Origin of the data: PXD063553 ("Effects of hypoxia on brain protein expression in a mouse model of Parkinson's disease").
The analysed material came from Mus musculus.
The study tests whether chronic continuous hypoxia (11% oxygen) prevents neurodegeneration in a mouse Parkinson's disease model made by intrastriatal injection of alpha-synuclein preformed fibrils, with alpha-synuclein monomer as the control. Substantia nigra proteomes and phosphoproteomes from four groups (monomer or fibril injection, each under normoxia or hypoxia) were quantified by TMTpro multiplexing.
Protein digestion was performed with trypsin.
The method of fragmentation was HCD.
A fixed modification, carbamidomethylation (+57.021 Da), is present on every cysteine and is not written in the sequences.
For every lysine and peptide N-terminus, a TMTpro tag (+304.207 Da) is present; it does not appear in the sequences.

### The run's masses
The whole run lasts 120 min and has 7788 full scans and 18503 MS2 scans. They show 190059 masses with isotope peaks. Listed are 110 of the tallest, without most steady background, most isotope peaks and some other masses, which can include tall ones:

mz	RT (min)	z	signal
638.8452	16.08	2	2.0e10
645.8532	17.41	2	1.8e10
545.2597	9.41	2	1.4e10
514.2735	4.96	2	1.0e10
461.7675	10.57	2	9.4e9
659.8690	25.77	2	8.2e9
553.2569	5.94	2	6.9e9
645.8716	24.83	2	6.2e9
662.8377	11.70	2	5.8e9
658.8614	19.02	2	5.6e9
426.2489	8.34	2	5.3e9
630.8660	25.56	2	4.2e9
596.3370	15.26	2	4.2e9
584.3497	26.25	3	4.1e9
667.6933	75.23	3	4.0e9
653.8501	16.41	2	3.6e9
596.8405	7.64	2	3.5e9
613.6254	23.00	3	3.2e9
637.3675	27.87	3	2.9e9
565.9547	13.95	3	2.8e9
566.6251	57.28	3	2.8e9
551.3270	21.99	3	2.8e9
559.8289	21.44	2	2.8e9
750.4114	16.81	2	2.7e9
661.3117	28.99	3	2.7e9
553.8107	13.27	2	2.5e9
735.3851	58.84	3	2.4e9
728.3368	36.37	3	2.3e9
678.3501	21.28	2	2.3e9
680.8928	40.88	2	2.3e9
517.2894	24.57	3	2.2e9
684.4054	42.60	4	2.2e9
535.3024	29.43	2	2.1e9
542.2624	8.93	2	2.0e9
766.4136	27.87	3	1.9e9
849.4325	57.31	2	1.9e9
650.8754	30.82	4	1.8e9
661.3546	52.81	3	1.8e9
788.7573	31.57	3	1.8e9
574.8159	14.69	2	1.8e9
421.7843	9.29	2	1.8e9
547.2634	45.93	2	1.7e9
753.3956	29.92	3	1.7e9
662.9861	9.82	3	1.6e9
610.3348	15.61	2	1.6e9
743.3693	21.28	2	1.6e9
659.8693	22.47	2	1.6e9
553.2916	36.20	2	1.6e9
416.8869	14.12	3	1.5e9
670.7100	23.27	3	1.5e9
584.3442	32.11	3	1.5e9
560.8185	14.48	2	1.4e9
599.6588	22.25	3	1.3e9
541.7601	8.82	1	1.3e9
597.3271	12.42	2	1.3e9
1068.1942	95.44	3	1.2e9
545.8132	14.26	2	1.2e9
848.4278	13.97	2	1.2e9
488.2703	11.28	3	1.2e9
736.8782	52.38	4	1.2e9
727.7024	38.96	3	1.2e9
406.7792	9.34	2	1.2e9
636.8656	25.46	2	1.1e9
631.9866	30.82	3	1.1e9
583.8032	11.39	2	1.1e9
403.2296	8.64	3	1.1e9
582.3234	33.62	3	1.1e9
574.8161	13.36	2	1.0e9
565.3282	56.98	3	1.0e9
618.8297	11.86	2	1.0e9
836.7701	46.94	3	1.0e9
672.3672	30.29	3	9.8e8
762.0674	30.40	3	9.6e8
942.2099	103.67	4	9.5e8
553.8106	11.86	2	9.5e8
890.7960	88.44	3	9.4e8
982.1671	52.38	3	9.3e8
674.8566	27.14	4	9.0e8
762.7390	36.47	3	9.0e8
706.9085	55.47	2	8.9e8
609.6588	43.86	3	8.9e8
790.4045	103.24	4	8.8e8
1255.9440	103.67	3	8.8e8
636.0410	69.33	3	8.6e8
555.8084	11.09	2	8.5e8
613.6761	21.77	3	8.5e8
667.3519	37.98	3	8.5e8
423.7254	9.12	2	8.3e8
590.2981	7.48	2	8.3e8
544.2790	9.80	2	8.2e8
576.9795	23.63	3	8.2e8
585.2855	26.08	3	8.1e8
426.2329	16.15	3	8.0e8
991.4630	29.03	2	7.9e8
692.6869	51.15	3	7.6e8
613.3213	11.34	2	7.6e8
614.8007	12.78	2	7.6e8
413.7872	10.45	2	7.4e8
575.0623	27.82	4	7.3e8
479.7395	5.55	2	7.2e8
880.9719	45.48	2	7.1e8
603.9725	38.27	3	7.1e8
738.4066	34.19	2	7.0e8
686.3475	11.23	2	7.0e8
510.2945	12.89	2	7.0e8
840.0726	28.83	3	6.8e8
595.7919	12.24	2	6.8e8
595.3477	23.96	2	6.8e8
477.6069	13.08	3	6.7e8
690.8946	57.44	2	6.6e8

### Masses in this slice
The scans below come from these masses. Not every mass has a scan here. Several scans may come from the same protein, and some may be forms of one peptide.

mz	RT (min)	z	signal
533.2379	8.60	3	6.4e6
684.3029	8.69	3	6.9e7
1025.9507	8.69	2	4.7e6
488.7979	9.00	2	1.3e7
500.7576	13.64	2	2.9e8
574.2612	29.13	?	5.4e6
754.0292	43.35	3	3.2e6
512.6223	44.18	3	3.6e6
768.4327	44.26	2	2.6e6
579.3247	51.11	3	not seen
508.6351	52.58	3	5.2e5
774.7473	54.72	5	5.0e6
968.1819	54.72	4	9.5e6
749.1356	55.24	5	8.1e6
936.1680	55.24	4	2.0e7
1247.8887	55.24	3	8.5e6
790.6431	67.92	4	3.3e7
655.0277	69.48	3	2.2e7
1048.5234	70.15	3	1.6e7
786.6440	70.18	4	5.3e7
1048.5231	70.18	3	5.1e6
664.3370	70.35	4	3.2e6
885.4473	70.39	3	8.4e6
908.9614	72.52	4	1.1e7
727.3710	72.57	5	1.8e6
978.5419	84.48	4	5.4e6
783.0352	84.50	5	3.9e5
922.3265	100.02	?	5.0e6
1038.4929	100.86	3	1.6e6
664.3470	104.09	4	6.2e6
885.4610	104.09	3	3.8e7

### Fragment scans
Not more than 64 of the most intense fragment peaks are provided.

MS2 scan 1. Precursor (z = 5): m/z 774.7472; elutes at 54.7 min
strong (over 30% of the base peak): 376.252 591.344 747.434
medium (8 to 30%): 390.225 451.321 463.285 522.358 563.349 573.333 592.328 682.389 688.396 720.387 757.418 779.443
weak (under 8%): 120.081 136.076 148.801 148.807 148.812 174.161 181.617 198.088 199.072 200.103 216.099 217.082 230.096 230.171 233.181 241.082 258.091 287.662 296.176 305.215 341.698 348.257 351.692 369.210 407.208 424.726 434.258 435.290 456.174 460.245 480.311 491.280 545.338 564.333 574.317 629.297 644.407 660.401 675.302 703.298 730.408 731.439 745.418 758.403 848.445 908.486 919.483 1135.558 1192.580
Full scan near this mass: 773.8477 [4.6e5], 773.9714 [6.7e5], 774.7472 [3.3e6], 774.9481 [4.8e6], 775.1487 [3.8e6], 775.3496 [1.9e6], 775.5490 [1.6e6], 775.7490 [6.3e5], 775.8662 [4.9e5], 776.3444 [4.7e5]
Interpretation: EGTQQASEGYFSQSQEEEFAQS(ph)EEPCAK
Certainty: unlikely
Other possibilities: EGTQQASEGYFS(ph)QSQEEEFAQSEEPCAK (unlikely); EGTQQASEGYFSQS(ph)QEEEFAQSEEPCAK (unlikely); EGTQQASEGY(ph)FSQSQEEEFAQSEEPCAK (unlikely)
Same sequence; the site is what is uncertain.
Protein: a variant or close relative of Drebrin (Dbn1, Q9QXS6)
Assigned peaks, assuming the first:
463.285	a2
779.443	y4
390.225	y4²⁺
522.358	y2
451.321	y1
720.387	b4
592.328	b3
682.389	y3
305.215	cleaved tag
848.445	b5
120.081	imm(F)
919.483	b6
574.317	b3-H2O
491.280	b2
434.258	b1
136.076	imm(Y)
341.698	y3²⁺
1192.580	b9
908.486	y5
1135.558	b8
564.333	a3

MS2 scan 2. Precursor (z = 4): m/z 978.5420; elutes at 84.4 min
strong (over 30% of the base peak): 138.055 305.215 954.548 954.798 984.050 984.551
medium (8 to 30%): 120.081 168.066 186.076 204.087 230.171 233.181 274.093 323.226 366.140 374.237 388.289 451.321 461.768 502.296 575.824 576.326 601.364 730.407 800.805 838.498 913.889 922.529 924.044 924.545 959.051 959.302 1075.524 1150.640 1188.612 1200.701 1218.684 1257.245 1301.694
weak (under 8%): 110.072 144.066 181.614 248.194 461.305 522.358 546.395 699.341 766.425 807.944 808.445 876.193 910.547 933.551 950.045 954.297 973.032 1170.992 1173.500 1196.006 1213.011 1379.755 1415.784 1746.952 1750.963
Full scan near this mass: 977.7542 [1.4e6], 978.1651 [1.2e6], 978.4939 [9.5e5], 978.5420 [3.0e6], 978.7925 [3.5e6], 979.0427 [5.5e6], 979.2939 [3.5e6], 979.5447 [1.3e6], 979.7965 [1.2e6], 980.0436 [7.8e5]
Interpretation: S(ph)QVETEDLILKPGVVHVIDIDRGEEK
Certainty: probable
Protein: Aquaporin-4 (Aqp4, P55088)
Assigned peaks:
984.050	y15²⁺
305.215	cleaved tag
924.545	b11-H3PO4²⁺ M+1
451.321	y1
1075.524	b7-H3PO4
576.326	y7²⁺ M+1
924.044	b11-H3PO4²⁺
575.824	y7²⁺
502.296	b2-H3PO4
461.768	y5²⁺
601.364	b3-H3PO4
730.407	b4-H3PO4
1188.612	b8-H3PO4
1150.640	y7
1301.694	b9-H3PO4
922.529	y5
808.445	y11²⁺ M+1
699.341	b3
766.425	y4
807.944	y11²⁺
1173.500	b7
110.072	imm(H)
973.032	b11²⁺

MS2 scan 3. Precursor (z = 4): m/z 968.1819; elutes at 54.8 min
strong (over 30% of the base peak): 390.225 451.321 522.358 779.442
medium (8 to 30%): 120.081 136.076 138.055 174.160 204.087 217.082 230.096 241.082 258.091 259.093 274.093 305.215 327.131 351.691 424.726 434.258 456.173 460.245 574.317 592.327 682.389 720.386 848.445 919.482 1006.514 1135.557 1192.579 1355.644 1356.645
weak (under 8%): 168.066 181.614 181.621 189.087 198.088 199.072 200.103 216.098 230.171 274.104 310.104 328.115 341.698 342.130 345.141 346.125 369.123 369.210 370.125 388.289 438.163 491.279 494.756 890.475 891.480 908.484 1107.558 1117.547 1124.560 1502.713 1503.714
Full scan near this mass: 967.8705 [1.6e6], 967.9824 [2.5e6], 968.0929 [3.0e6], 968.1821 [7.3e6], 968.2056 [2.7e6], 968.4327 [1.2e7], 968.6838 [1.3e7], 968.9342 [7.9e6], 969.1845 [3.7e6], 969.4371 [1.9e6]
Interpretation: EGTQQASEGYFSQS(ph)QEEEFAQSEEPCAK
Certainty: possible
Other possibilities: EGTQQASEGYFS(ph)QSQEEEFAQSEEPCAK (possible)
Same sequence; the site is what is uncertain.
Protein: a variant or close relative of Drebrin (Dbn1, Q9QXS6)
Assigned peaks, assuming the first:
779.442	y4
451.321	y1
522.358	y2
390.225	y4²⁺
720.386	b4
919.482	b6
848.445	b5
682.389	y3
120.081	imm(F)
592.327	b3
1192.579	b9
434.258	b1
241.082	internal-EE-H2O
136.076	imm(Y)
259.093	internal-EE
1135.557	b8
1356.645	b10 M+1
1355.644	b10
258.091	internal-PC
1006.514	b7
217.082	internal-SE
574.317	b3-H2O
305.215	cleaved tag
230.096	internal-PC-CO
327.131	internal-QSE-H2O
341.698	y3²⁺
908.484	y5
491.279	b2
198.088	internal-SQ-H2O
1503.714	b11 M+1
1124.560	y7
199.072	internal-SE-H2O
274.104	internal-SEG
200.103	internal-QA
345.141	internal-QSE
890.475	y5-H2O
328.115	internal-SEE-H2O
1502.713	b11
346.125	internal-SEE
189.087	internal-SE-CO
216.098	internal-SQ
1107.558	a8
1117.547	b8-H2O

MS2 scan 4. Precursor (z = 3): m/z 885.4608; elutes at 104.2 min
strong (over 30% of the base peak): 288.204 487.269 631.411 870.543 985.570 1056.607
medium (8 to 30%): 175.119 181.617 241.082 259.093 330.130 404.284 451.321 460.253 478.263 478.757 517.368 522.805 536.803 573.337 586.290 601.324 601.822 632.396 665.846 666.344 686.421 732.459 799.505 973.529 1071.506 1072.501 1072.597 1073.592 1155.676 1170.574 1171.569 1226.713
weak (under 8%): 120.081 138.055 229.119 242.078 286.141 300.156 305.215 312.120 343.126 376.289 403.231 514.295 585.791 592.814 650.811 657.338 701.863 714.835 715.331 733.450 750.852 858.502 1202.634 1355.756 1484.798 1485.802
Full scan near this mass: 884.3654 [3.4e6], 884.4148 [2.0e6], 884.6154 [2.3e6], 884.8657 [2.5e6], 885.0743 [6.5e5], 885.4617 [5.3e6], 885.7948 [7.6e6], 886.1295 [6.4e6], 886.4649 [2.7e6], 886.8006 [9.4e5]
Interpretation: VLNTGS(ph)DVEEAVADALLLGDIR
Certainty: probable
Protein: CLIP-associating protein 2 (Clasp2, Q8BRT1)
Assigned peaks:
288.204	y2
1056.607	y10
985.570	y9
870.543	y8
631.411	b3
517.368	b2
404.284	b1
686.421	y6
573.337	y5
460.253	y4
973.529	b7-H3PO4
1155.676	y11
799.505	y7
259.093	internal-EE
175.119	y1
1072.501	b7 M+1
1071.506	b7
732.459	b4
1226.713	y12
1073.592	b8-H3PO4 M+1
1171.569	b8 M+1
330.130	internal-EEA
1170.574	b8
1072.597	b8-H3PO4
241.082	internal-EE-H2O
403.231	y3
1355.756	y13
286.141	internal-VAD
312.120	internal-EEA-H2O
1485.802	y14 M+1
858.502	b6-H3PO4
300.156	internal-EAV
229.119	internal-VE
305.215	cleaved tag
376.289	a1
1484.798	y14

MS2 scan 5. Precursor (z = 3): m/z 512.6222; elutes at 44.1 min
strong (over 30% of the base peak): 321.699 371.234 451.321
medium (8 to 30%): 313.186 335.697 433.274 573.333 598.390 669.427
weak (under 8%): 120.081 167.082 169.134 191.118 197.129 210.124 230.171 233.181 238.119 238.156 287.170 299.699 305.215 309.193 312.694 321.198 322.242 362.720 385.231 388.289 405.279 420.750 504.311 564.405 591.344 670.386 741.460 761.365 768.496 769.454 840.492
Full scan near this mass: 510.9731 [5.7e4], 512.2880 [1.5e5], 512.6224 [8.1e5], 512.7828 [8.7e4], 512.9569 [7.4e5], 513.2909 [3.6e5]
Interpretation: QAS(ph)PVAFK
Certainty: confident
Protein: Neuropeptide Y receptor type 1 (Npy1r, Q04573)
Assigned peaks:
451.321	y1
598.390	y2
669.427	y3
573.333	b3-H3PO4
433.274	b1
120.081	imm(F)
169.134	internal-PV-CO
769.454	b5-H3PO4
305.215	cleaved tag
504.311	b2
768.496	y4
840.492	b6-H3PO4
670.386	b4-H3PO4
299.699	y2²⁺
405.279	a1
197.129	internal-PV

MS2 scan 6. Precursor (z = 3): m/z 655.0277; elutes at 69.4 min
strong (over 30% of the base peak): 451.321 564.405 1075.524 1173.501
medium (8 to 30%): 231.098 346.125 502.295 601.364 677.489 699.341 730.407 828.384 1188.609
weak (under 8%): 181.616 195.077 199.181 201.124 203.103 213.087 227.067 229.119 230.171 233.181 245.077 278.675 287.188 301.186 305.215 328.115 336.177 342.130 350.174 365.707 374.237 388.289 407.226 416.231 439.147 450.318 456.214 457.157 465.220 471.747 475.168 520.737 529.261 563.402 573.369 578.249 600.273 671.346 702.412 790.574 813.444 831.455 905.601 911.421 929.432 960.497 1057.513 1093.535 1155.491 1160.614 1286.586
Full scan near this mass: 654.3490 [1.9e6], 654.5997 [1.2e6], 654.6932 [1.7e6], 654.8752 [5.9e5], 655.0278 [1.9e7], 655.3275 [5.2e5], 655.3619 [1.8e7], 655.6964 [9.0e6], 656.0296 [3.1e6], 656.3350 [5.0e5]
Relative to scan 2, this peptide measures about 1948.08 Da lighter. Recurring here: that scan's b3, b7 and y1.
Interpretation: S(ph)QVETEDLILK
Certainty: confident
Protein: Aquaporin-4 (Aqp4, P55088)
Assigned peaks:
564.405	y2
451.321	y1
1075.524	b7-H3PO4
1173.501	b7
828.384	b4
730.407	b4-H3PO4
699.341	b3
601.364	b3-H3PO4
502.295	b2-H3PO4
677.489	y3
346.125	internal-TED
1188.609	b8-H3PO4
231.098	internal-ET
213.087	internal-ET-H2O
671.346	a3
911.421	b5-H2O
245.077	internal-ED
305.215	cleaved tag
1286.586	b8
475.168	internal-ETED
203.103	internal-ET-CO
831.455	b5-H3PO4
600.273	b2
201.124	internal-VE-CO
328.115	internal-TED-H2O
790.574	y4
227.067	internal-ED-H2O
960.497	b6-H3PO4
905.601	y5
229.119	internal-VE
929.432	b5
1155.491	b7-H2O

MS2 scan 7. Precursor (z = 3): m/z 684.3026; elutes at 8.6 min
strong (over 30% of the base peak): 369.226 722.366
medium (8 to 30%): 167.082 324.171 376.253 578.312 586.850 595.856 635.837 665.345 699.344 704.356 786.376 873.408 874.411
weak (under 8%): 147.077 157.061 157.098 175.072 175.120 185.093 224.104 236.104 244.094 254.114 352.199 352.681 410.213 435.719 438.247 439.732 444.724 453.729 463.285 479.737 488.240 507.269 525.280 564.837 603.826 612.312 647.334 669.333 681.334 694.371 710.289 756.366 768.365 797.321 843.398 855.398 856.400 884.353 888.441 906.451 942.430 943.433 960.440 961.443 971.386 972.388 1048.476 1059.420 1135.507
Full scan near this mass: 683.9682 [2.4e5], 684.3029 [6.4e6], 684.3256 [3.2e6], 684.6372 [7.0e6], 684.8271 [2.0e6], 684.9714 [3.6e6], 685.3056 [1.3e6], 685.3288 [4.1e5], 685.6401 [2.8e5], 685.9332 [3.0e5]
Interpretation: ASDSGPSSSSSSSSS(ph)PPR
Certainty: confident
Protein: Drebrin (Dbn1, Q9QXS6)
Assigned peaks:
722.366	b5
369.226	y3
578.312	b3
665.345	b4
704.356	b5-H2O
376.253	b1
786.376	y8-H3PO4
699.344	y7-H3PO4
874.411	y9-H3PO4 M+1
873.408	y9-H3PO4
167.082	internal-PS-H2O
175.120	y1
157.098	internal-PS-CO
612.312	y6-H3PO4
463.285	b2
961.443	y10-H3PO4 M+1
525.280	y5-H3PO4
960.440	y10-H3PO4
797.321	y7
185.093	internal-PS
906.451	b7
438.247	y4-H3PO4
884.353	y8
157.061	internal-SS-H2O
972.388	y9 M+1
710.289	y6
694.371	a5
888.441	b7-H2O
971.386	y9
352.199	y3-NH3
647.334	b4-H2O
175.072	internal-SS
147.077	internal-SS-CO

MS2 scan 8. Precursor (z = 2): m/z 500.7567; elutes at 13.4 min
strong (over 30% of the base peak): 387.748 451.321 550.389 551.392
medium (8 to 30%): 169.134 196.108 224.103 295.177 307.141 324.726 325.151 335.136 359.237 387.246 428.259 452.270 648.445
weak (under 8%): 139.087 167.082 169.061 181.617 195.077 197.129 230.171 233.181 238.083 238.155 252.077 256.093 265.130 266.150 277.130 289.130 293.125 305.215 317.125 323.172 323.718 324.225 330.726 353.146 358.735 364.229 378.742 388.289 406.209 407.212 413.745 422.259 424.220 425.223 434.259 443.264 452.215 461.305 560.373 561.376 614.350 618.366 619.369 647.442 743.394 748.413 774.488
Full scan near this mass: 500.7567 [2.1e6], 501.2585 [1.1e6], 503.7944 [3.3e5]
Interpretation: unidentified

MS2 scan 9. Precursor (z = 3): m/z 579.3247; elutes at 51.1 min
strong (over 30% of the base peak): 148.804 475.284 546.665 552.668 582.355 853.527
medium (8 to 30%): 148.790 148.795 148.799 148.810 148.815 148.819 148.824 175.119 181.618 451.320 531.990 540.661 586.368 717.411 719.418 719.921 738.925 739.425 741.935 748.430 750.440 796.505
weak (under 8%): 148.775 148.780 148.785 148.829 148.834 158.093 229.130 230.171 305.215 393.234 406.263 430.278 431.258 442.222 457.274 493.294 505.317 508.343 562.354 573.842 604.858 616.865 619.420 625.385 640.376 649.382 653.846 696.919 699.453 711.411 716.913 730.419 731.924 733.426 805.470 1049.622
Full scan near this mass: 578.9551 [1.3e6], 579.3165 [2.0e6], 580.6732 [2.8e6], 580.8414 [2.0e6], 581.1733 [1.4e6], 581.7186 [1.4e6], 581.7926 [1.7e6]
Interpretation: TS(ph)PGRGPLGVALAR
Certainty: confident
Protein: Inactive phospholipase C-like protein 2 (Plcl2, Q8K394)
Assigned peaks:
582.355	y12²⁺
546.665	precursor-H3PO4³⁺
475.284	b2-H3PO4
853.527	y9
175.119	y1
586.368	y6
796.505	y8
393.234	b5-H3PO4²⁺
158.093	y1-NH3
616.865	y13-H3PO4²⁺
1049.622	y11-NH3
305.215	cleaved tag
442.222	b5²⁺
573.842	y12-NH3²⁺
640.376	b11-H3PO4²⁺
229.130	y2-NH3
430.278	y4
699.453	y7
696.919	b12-H3PO4²⁺
505.317	y10²⁺
406.263	b1
604.858	b10-H3PO4²⁺
653.846	b10²⁺

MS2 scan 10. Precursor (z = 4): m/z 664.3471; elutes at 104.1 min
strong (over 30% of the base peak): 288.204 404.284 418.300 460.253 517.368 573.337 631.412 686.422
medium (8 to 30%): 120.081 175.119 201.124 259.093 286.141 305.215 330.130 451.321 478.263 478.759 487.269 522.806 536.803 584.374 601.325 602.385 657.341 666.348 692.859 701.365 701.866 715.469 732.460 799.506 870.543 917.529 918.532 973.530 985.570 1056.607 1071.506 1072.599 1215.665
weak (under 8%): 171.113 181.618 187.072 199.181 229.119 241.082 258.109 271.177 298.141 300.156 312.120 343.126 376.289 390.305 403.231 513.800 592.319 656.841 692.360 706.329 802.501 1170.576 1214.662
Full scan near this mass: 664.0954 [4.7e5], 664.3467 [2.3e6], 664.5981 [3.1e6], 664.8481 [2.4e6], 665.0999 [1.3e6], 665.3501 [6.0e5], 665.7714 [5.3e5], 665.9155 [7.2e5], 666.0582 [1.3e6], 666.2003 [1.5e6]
The same neutral mass as scan 4, at another charge and at about the same time. The peaks in common include that scan's y3, y4, y5, y6, y7, y8, y9 and y10.
Interpretation: VLNTGS(ph)DVEEAVADALLLGDIR
Certainty: probable
Protein: CLIP-associating protein 2 (Clasp2, Q8BRT1)
Assigned peaks:
288.204	y2
573.337	y5
460.253	y4
686.422	y6
631.412	b3
404.284	b1
517.368	b2
799.506	y7
1056.607	y10
973.530	b7-H3PO4
175.119	y1
732.460	b4
330.130	internal-EEA
985.570	y9
1072.599	b8-H3PO4
259.093	internal-EE
870.543	y8
286.141	internal-VAD
1071.506	b7
201.124	internal-VE-CO
305.215	cleaved tag
229.119	internal-VE
1170.576	b8
187.072	internal-AD
258.109	internal-ADA
312.120	internal-EEA-H2O
403.231	y3
241.082	internal-EE-H2O
376.289	a1
271.177	y2-NH3
171.113	internal-AV
300.156	internal-EAV

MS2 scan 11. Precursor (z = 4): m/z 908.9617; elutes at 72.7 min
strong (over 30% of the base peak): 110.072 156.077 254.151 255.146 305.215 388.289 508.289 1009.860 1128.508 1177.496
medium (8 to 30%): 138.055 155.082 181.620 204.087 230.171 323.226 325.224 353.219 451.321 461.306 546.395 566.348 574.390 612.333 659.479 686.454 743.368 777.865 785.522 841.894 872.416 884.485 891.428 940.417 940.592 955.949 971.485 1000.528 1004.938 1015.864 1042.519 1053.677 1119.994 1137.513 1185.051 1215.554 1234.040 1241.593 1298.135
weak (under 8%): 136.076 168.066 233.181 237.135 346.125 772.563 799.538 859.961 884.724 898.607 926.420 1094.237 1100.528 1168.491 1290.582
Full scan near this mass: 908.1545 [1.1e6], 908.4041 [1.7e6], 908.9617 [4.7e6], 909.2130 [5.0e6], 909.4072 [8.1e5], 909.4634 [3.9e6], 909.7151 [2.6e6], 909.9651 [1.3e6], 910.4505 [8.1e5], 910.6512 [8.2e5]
Interpretation: GSYMEVEDNRS(ph)QVETEDLILKPGVVH
Certainty: confident
Protein: Aquaporin-4 (Aqp4, P55088)
Assigned peaks:
156.077	y1
508.289	y5
1128.508	b17-H3PO4²⁺
305.215	cleaved tag
255.146	y2
1177.496	b17²⁺
254.151	internal-PGV
110.072	imm(H)
872.416	b5
1042.519	b21³⁺
353.219	internal-PGVV
546.395	internal-LK
1185.051	b18-H3PO4²⁺
1215.554	b8
841.894	b12-H3PO4²⁺
1004.938	b14²⁺
612.333	b3
940.417	b13²⁺
155.082	internal-PG
1234.040	b18²⁺
940.592	y6
743.368	b4
1241.593	b19-H3PO4²⁺
955.949	b14-H3PO4²⁺
971.485	b6
777.865	b11-H3PO4²⁺
1053.677	y7
659.479	internal-ILK
1298.135	b20-H3PO4²⁺
686.454	internal-KPGV
891.428	b13-H3PO4²⁺
346.125	internal-TED
1290.582	b19²⁺
772.563	internal-LILK
136.076	imm(Y)
1168.491	b17-H2O²⁺
1100.528	b7
237.135	y2-H2O

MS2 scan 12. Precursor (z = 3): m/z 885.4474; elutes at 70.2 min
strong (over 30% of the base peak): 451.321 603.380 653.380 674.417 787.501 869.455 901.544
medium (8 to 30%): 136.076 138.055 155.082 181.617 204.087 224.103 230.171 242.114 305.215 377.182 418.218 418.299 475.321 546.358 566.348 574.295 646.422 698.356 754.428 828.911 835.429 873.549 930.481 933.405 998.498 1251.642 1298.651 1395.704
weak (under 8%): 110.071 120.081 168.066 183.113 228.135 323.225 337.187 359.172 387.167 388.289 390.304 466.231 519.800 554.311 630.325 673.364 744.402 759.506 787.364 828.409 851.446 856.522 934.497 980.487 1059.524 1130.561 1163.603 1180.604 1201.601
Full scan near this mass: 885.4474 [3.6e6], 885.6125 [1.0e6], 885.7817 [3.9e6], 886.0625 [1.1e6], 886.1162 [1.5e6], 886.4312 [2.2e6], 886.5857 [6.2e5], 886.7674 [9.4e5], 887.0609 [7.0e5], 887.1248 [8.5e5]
Interpretation: LGAGALNPGSYAS(ph)LEDTSDK
Certainty: probable
Other possibilities: LGAGALNPGS(ph)YASLEDTSDK (unlikely)
Same sequence; the site is what is uncertain.
Protein: CLIP-associating protein 2 (Clasp2, Q8BRT1)
Assigned peaks, assuming the first:
901.544	b7
674.417	b5
451.321	y1
787.501	b6
869.455	y5
653.380	y3
603.380	b4
754.428	y4
566.348	y2
418.299	b1
998.498	y6
136.076	imm(Y)
224.103	internal-PGS-H2O
242.114	internal-PGS
305.215	cleaved tag
546.358	b3
646.422	a5
873.549	a7
1251.642	y9-H3PO4
475.321	b2
155.082	internal-PG
1180.604	y8-H3PO4
759.506	a6
980.487	y6-H2O
390.304	a1
228.135	internal-LN
851.446	y5-H2O
828.409	y13-H3PO4²⁺

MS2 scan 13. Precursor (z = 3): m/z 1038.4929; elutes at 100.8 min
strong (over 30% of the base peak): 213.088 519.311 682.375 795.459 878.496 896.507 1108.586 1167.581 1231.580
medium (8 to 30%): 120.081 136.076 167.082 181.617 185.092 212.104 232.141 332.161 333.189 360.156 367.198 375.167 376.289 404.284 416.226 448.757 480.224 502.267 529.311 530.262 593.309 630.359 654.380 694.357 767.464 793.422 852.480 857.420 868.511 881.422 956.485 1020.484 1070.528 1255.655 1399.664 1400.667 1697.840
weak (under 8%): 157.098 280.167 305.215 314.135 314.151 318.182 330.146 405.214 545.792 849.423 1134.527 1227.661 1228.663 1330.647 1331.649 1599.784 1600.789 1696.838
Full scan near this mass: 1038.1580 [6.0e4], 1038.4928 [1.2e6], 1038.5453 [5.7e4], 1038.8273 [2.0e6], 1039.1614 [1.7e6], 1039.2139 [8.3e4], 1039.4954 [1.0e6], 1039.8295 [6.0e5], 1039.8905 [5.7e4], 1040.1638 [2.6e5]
Interpretation: VDYLTPDFPSLS(ph)YPNYYTLM(ox)TGR
Certainty: possible
Other possibilities: VDYLTPDFPS(ph)LSYPNYYTLM(ox)TGR (unlikely); VDYLTPDFPSLSY(ph)PNYYTLM(ox)TGR (unlikely)
Same sequence; the site is what is uncertain.
Protein: Glycerophosphocholine cholinephosphodiesterase ENPP6 (Enpp6, Q8BGN3)
Assigned peaks, assuming the first:
896.507	b5
795.459	b4
682.375	b3
1167.581	y10-CH4SO
519.311	b2
213.088	internal-PD
1108.586	b7
1231.580	y10
878.496	b5-H2O
404.284	b1
1255.655	b8
793.422	y7-CH4SO
185.092	internal-PS
120.081	imm(F)
694.357	y6
857.420	y7
212.104	internal-PN
630.359	y6-CH4SO
360.156	internal-PDF
332.161	internal-FPS
767.464	a4
333.189	y3
956.485	y8-CH4SO
654.380	a3
375.167	internal-YPN
136.076	imm(Y)
167.082	internal-PS-H2O
1070.528	y9-CH4SO
1020.484	y8
416.226	y4-CH4SO
480.224	y4
868.511	a5
529.311	y5-CH4SO
376.289	a1
232.141	y2
593.309	y5
1134.527	y9
314.135	internal-TPD
1331.649	y11-CH4SO M+1
1228.663	a8 M+1
157.098	internal-PS-CO
1227.661	a8
314.151	internal-FPS-H2O
305.215	cleaved tag
1330.647	y11-CH4SO

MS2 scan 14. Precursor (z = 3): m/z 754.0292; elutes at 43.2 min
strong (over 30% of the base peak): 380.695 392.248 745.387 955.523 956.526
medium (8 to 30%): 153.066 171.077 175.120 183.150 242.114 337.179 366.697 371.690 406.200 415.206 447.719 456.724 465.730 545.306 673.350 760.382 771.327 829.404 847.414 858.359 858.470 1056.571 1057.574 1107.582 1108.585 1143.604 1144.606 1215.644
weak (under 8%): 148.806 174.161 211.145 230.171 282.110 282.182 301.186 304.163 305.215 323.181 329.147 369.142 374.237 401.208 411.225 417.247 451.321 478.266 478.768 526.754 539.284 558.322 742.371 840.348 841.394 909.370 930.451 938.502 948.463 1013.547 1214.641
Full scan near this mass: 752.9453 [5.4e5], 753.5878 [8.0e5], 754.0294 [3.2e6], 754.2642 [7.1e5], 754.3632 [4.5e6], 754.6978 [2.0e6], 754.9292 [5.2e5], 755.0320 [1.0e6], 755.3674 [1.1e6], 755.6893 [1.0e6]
Interpretation: SPS(ph)DSSTASTPIAEQIER
Certainty: probable
Other possibilities: S(ph)PSDSSTASTPIAEQIER (unlikely)
Same sequence; the site is what is uncertain.
Protein: Drebrin (Dbn1, Q9QXS6)
Assigned peaks, assuming the first:
956.526	y8 M+1
955.523	y8
392.248	b1
745.387	y6
760.382	b5-H3PO4
673.350	b4-H3PO4
183.150	internal-PI-CO
1143.604	y10
175.120	y1
858.470	y7
545.306	y4
1056.571	y9
858.359	b5
771.327	b4
847.414	b6-H3PO4
478.768	y8²⁺ M+1
305.215	cleaved tag
211.145	internal-PI
329.147	internal-AEQ
478.266	y8²⁺
1214.641	y11
304.163	y2
840.348	b5-H2O
539.284	internal-PIAEQ
417.247	y3
558.322	b3-H3PO4
938.502	y8-NH3
282.182	internal-PIA
411.225	internal-PIAE
948.463	b7-H3PO4

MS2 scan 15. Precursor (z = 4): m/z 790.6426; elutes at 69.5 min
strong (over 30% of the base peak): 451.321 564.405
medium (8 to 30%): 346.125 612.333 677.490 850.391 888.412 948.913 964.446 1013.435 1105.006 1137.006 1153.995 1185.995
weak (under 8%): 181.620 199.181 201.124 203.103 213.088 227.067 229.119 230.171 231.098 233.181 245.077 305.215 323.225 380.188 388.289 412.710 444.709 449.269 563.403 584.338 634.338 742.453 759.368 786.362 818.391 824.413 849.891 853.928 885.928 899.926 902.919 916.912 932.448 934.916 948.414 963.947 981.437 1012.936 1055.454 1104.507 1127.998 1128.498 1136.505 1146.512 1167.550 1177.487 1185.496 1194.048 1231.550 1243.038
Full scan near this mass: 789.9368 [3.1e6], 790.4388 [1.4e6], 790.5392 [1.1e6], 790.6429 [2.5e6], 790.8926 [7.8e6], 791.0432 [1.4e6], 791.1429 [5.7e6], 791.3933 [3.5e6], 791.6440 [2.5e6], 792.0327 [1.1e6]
Compared with scan 6, this peptide measures about 1196.48 Da heavier. Shared peaks include scan 6's y1, y2 and y3.
Interpretation: GSYM(ox)EVEDNRS(ph)QVETEDLILK
Certainty: confident
Protein: Aquaporin-4 (Aqp4, P55088)
Assigned peaks:
564.405	y2
451.321	y1
677.490	y3
612.333	b3
850.391	b12-H3PO4²⁺ M+1
888.412	b5
346.125	internal-TED
305.215	cleaved tag
849.891	b12-H3PO4²⁺
231.098	internal-ET
759.368	b4
245.077	internal-ED
449.269	b2
584.338	a3
1185.496	b17²⁺
1231.550	b8
948.414	b13²⁺
1012.936	b14²⁺
1136.505	b17-H3PO4²⁺
201.124	internal-EV-CO
213.088	internal-ET-H2O
203.103	internal-ET-CO
229.119	internal-EV
1167.550	b8-CH4SO
824.413	b5-CH4SO
963.947	b14-H3PO4²⁺
227.067	internal-ED-H2O

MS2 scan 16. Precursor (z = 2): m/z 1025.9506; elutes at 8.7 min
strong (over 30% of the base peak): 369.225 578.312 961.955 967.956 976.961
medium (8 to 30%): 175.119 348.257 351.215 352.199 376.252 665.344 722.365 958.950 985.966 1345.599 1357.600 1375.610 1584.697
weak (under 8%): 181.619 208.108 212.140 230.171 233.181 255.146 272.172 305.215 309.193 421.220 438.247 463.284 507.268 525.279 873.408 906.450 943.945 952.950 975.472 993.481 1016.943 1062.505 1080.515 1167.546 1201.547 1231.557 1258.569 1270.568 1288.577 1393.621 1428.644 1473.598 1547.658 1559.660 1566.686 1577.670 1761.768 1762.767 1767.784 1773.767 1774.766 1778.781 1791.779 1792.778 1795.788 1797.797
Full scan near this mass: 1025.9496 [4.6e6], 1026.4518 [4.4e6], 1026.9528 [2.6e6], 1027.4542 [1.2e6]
Same neutral mass as scan 7, in a different charge state and at about the same time. The peaks in common include scan 7's b1, b2, b3, b4, b5, b7, y1 and y3.
Interpretation: ASDSGPSSSSSSSSS(ph)PPR
Certainty: confident
Protein: Drebrin (Dbn1, Q9QXS6)
Assigned peaks:
369.225	y3
976.961	precursor-H3PO4²⁺
578.312	b3
376.252	b1
175.119	y1
1375.610	y15-H3PO4
722.365	b5
352.199	y3-NH3
1584.697	b15-H3PO4
665.344	b4
348.257	a1
351.215	y3-H2O
272.172	y2
305.215	cleaved tag
463.284	b2
255.146	y2-NH3
906.450	b7
438.247	y4-H3PO4
1288.577	y14-H3PO4
993.481	b8
1577.670	y17-H3PO4
1231.557	y13-H3PO4
1016.943	precursor-H2O²⁺
1167.546	b10
1080.515	b9
975.472	b8-H2O
1473.598	y15
1428.644	b13
1062.505	b9-H2O
873.408	y9-H3PO4
525.279	y5-H3PO4

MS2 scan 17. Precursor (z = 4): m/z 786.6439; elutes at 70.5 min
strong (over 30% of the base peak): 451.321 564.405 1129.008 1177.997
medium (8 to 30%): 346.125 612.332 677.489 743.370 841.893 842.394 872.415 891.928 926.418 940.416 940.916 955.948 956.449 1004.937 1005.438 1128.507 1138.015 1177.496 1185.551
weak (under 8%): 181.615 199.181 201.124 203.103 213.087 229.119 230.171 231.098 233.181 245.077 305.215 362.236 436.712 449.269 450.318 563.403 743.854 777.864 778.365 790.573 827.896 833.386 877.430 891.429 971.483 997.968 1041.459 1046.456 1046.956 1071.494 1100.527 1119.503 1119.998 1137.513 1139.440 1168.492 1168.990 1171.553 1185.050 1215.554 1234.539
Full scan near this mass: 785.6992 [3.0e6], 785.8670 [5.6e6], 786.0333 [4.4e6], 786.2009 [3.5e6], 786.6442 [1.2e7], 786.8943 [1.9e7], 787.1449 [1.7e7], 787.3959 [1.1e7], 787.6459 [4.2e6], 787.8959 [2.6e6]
Compared with scan 15, the neutral mass is about 15.99 Da lighter. Shared peaks include that scan's b2, b3, y1, y2 and y3. Shifted by that mass, divided by the ion's charge: scan 15's b4 to 743.370, b5 to 872.415, b8 to 1215.554, b13²⁺ to 940.416, b14²⁺ to 1004.937.
Interpretation: GSYMEVEDNRS(ph)QVETEDLILK
Certainty: confident
Protein: Aquaporin-4 (Aqp4, P55088)
Assigned peaks:
564.405	y2
451.321	y1
1129.008	b17-H3PO4²⁺ M+1
1177.997	b17²⁺ M+1
872.415	b5
842.394	b12-H3PO4²⁺ M+1
677.489	y3
1128.507	b17-H3PO4²⁺
1005.438	b14²⁺ M+1
612.332	b3
1177.496	b17²⁺
956.449	b14-H3PO4²⁺ M+1
841.893	b12-H3PO4²⁺
940.916	b13²⁺ M+1
743.370	b4
346.125	internal-TED
1004.937	b14²⁺
940.416	b13²⁺
955.948	b14-H3PO4²⁺
891.928	b13-H3PO4²⁺ M+1
1185.551	b18-H3PO4²⁺ M+1
1215.554	b8
1168.990	b17-NH3²⁺
891.429	b13-H3PO4²⁺
231.098	internal-ET
1046.956	b15-NH3²⁺
971.483	b6
778.365	b11-H3PO4²⁺ M+1
777.864	b11-H3PO4²⁺
245.077	internal-ED
305.215	cleaved tag
449.269	b2
201.124	internal-EV-CO
213.087	internal-ET-H2O
203.103	internal-ET-CO
1185.050	b18-H3PO4²⁺
229.119	internal-EV
1100.527	b7
790.573	y4
1046.456	b15-H2O²⁺
362.236	b1
1168.492	b17-H2O²⁺

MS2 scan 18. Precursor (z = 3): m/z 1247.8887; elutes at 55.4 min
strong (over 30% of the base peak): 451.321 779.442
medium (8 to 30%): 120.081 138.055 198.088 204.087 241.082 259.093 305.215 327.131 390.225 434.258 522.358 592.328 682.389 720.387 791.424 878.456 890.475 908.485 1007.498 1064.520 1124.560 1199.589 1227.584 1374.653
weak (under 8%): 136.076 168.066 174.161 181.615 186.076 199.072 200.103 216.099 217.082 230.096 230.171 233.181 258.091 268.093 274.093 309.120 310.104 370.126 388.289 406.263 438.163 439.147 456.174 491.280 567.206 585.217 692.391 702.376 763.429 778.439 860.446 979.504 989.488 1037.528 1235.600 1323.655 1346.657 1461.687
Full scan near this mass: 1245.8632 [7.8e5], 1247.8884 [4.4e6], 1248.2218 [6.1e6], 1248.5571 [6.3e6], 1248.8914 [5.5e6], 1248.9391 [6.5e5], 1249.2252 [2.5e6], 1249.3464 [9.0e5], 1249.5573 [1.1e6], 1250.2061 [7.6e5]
Interpretation: EGTQASEGYFSQS(ph)QEEEFAQSEEPCAK
Certainty: probable
Other possibilities: EGTQASEGYFS(ph)QSQEEEFAQSEEPCAK (unlikely)
Same sequence; the site is what is uncertain.
Protein: Drebrin (Dbn1, Q9QXS6)
Assigned peaks, assuming the first:
779.442	y4
451.321	y1
720.387	b4
791.424	b5
522.358	y2
1227.584	b9
1064.520	b8
434.258	b1
1007.498	b7
682.389	y3
1124.560	y7
878.456	b6
592.328	b3
1199.589	a9
908.485	y5
1374.653	b10
120.081	imm(F)
259.093	internal-EE
305.215	cleaved tag
198.088	internal-SQ-H2O
890.475	y5-H2O
390.225	y4²⁺
241.082	internal-EE-H2O
1037.528	y6
491.280	b2
136.076	imm(Y)
258.091	internal-PC
989.488	b7-H2O
692.391	a4
860.446	b6-H2O
199.072	internal-SE-H2O
216.099	internal-SQ
763.429	a5
1461.687	b11
230.096	internal-PC-CO
217.082	internal-SE
1323.655	y9
406.263	a1
979.504	a7
1346.657	a10
200.103	internal-QA
1235.600	y8-NH3
702.376	b4-H2O

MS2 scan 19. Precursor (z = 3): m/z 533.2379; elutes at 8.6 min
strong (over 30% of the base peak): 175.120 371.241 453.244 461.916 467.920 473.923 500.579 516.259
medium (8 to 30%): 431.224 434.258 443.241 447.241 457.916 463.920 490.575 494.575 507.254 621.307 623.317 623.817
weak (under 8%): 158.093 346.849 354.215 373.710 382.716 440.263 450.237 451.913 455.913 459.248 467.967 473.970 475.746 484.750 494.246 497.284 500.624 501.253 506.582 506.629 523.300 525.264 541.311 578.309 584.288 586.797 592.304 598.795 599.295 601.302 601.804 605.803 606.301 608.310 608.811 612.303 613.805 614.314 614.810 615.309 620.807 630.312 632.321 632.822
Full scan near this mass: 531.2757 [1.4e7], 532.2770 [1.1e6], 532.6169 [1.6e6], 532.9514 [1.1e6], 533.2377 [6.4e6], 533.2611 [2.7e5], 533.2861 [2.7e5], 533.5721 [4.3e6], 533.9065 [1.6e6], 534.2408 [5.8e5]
Interpretation: ES(ph)SRDTS(ph)PVR
Certainty: likely
Other possibilities: ESS(ph)RDTS(ph)PVR (unlikely)
Same sequence; the site is what is uncertain.
Protein: CLIP-associating protein 2 (Clasp2, Q8BRT1)
Assigned peaks, assuming the first:
371.241	y3
500.579	precursor-H3PO4³⁺
175.120	y1
434.258	b1
431.224	b5-H3PO4²⁺
541.311	y5-H3PO4
440.263	y4-H3PO4
158.093	y1-NH3
373.710	b4-H3PO4²⁺
354.215	y3-NH3
450.237	y8-H3PO4²⁺

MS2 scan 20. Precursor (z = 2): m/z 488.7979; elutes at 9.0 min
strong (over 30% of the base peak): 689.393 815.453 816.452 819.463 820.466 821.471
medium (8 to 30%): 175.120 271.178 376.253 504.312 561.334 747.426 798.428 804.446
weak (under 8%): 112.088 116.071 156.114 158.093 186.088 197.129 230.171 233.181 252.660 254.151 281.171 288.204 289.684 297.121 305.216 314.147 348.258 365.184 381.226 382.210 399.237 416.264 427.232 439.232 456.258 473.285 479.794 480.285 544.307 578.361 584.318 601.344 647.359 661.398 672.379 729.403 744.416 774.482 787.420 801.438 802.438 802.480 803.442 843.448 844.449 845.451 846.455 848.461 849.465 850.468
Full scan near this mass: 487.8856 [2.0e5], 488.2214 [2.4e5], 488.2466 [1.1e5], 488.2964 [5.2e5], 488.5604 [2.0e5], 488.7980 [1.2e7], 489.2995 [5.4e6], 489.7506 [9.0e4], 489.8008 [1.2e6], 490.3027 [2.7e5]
Interpretation: AAGQAVR
Certainty: possible
Protein: CLIP-associating protein 2 (Clasp2, Q8BRT1) (or a close relative), if the peptide is right
Assigned peaks:
175.120	y1
504.312	b3
376.253	b1
158.093	y1-NH3
473.285	y4
601.344	y6
584.318	y6-NH3
456.258	y4-NH3
305.216	cleaved tag
802.480	b6
348.258	a1
774.482	a6
479.794	precursor-H2O²⁺
480.285	precursor-NH3²⁺
112.088	imm(R-NH3)

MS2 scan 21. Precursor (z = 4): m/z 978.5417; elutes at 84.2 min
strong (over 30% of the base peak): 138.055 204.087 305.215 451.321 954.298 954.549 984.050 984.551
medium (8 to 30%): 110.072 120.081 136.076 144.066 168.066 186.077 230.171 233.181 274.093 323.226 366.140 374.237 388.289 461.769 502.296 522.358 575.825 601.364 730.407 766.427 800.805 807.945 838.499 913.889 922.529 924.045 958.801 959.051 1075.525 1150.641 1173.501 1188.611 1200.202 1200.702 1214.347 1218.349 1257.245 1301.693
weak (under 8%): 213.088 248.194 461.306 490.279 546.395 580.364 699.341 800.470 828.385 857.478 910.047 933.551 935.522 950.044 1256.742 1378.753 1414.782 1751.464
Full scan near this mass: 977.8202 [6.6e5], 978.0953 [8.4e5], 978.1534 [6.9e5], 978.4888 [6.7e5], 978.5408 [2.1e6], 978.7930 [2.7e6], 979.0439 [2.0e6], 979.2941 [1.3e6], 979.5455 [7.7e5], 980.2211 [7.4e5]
The same precursor as scan 2 and at about the same time. Shared peaks include that scan's y1, y4, y5, y5²⁺, y7, y7²⁺, y11²⁺ and y15²⁺.
Interpretation: S(ph)QVETEDLILKPGVVHVIDIDRGEEK
Certainty: confident
Protein: Aquaporin-4 (Aqp4, P55088)
Assigned peaks:
984.551	y15²⁺ M+1
984.050	y15²⁺
305.215	cleaved tag
451.321	y1
924.045	b11-H3PO4²⁺
1075.525	b7-H3PO4
575.825	y7²⁺
1200.702	y16²⁺ M+1
1257.245	y17²⁺ M+1
461.769	y5²⁺
730.407	b4-H3PO4
1188.611	b8-H3PO4
800.805	y16³⁺ M+1
502.296	b2-H3PO4
1150.641	y7
601.364	b3-H3PO4
1301.693	b9-H3PO4
922.529	y5
110.072	imm(H)
1200.202	y16²⁺
807.945	y11²⁺
1173.501	b7
766.427	y4
699.341	b3
1414.782	b10-H3PO4
1256.742	y17²⁺
800.470	y16³⁺
580.364	y2
828.385	b4
1378.753	y9
857.478	y12²⁺
490.279	internal-PGVVH
935.522	y14²⁺

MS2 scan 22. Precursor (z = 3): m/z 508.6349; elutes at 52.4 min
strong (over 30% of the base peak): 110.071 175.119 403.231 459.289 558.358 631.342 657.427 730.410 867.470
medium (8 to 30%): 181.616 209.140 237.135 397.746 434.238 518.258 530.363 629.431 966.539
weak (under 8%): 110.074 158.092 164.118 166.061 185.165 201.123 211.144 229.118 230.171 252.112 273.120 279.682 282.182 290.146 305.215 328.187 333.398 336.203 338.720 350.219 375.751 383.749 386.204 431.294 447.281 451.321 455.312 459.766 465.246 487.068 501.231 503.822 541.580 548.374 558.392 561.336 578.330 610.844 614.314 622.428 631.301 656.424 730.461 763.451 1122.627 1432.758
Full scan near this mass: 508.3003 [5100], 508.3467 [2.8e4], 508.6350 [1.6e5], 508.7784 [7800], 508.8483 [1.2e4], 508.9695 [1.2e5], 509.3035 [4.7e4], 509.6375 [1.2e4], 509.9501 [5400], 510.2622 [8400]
Interpretation: PGVVHVIDIDR
Certainty: confident
Protein: Aquaporin-4 (Aqp4, P55088)
Assigned peaks:
657.427	b4
558.358	b3
110.071	imm(H)
631.342	y5
730.410	y6
459.289	b2
403.231	y3
867.470	y7
175.119	y1
530.363	a3
397.746	b5²⁺
518.258	y4
209.140	internal-VH-CO
237.135	internal-VH
434.238	y7²⁺
629.431	a4
966.539	y8
447.281	b6²⁺
328.187	internal-VID
561.336	b8²⁺
305.215	cleaved tag
501.231	y4-NH3
158.092	y1-NH3
273.120	y2-NH3
229.118	internal-ID
1122.627	y10
386.204	y3-NH3
290.146	y2
614.314	y5-NH3
201.123	internal-ID-CO
350.219	internal-HVI
465.246	internal-HVID
336.203	internal-VVH
431.294	a2
503.822	b7²⁺

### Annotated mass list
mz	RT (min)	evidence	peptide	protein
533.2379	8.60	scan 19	ES(ph)SRDTS(ph)PVR (site uncertain)	Clasp2
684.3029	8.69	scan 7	ASDSGPSSSSSSSSS(ph)PPR	Dbn1
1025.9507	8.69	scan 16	ASDSGPSSSSSSSSS(ph)PPR	Dbn1
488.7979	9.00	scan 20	AAGQAVR (uncertain)	Clasp2 (or a close relative), if the peptide is right
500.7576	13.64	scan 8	unassigned	-
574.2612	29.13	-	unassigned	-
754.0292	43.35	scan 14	SPS(ph)DSSTASTPIAEQIER (site uncertain)	Dbn1
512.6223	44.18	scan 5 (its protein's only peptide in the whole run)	QAS(ph)PVAFK	Npy1r (rests on one peptide)
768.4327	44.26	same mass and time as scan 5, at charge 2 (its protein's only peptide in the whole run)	QAS(ph)PVAFK	Npy1r (rests on one peptide)
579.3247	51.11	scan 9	TS(ph)PGRGPLGVALAR	Plcl2
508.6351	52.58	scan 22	PGVVHVIDIDR	Aqp4
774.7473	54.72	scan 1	EGTQQASEGYFSQSQEEEFAQS(ph)EEPCAK (site uncertain)	a variant or close relative of Dbn1
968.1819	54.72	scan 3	EGTQQASEGYFSQS(ph)QEEEFAQSEEPCAK (site uncertain)	a variant or close relative of Dbn1
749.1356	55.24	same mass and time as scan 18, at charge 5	EGTQASEGYFSQS(ph)QEEEFAQSEEPCAK (site uncertain)	Dbn1
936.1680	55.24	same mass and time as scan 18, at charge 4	EGTQASEGYFSQS(ph)QEEEFAQSEEPCAK (site uncertain)	Dbn1
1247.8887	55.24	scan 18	EGTQASEGYFSQS(ph)QEEEFAQSEEPCAK (site uncertain)	Dbn1
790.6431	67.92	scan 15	GSYM(ox)EVEDNRS(ph)QVETEDLILK	Aqp4
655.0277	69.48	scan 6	S(ph)QVETEDLILK	Aqp4
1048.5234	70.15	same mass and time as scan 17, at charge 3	GSYMEVEDNRS(ph)QVETEDLILK	Aqp4
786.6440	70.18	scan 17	GSYMEVEDNRS(ph)QVETEDLILK	Aqp4
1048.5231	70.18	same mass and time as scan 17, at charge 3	GSYMEVEDNRS(ph)QVETEDLILK	Aqp4
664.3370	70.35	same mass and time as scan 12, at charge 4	LGAGALNPGSYAS(ph)LEDTSDK (site uncertain)	Clasp2
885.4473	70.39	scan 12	LGAGALNPGSYAS(ph)LEDTSDK (site uncertain)	Clasp2
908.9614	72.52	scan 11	GSYMEVEDNRS(ph)QVETEDLILKPGVVH	Aqp4
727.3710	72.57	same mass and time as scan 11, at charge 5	GSYMEVEDNRS(ph)QVETEDLILKPGVVH	Aqp4
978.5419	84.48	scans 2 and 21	S(ph)QVETEDLILKPGVVHVIDIDRGEEK	Aqp4
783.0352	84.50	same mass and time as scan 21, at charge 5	S(ph)QVETEDLILKPGVVHVIDIDRGEEK	Aqp4
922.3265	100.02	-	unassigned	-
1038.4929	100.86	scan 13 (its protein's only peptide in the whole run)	VDYLTPDFPSLS(ph)YPNYYTLM(ox)TGR (site uncertain)	Enpp6 (rests on one peptide)
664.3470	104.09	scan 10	VLNTGS(ph)DVEEAVADALLLGDIR	Clasp2
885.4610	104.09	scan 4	VLNTGS(ph)DVEEAVADALLLGDIR	Clasp2

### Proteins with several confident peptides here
- Scans 1, 3, 7, 14, 16 and 18: 4 peptides of Drebrin (Dbn1, Q9QXS6) or of its close relatives.
- Scans 2, 6, 11, 15, 17, 21 and 22: 5 peptides of Aquaporin-4 (Aqp4, P55088). These scans cover residues 275-310 of its 323 residues.
- Scans 4, 10, 12 and 19: 3 peptides of CLIP-associating protein 2 (Clasp2, Q8BRT1). These scans cover residues 401-420, 541-550 and 576-597 of its 1286 residues. Scan 20 may belong here too.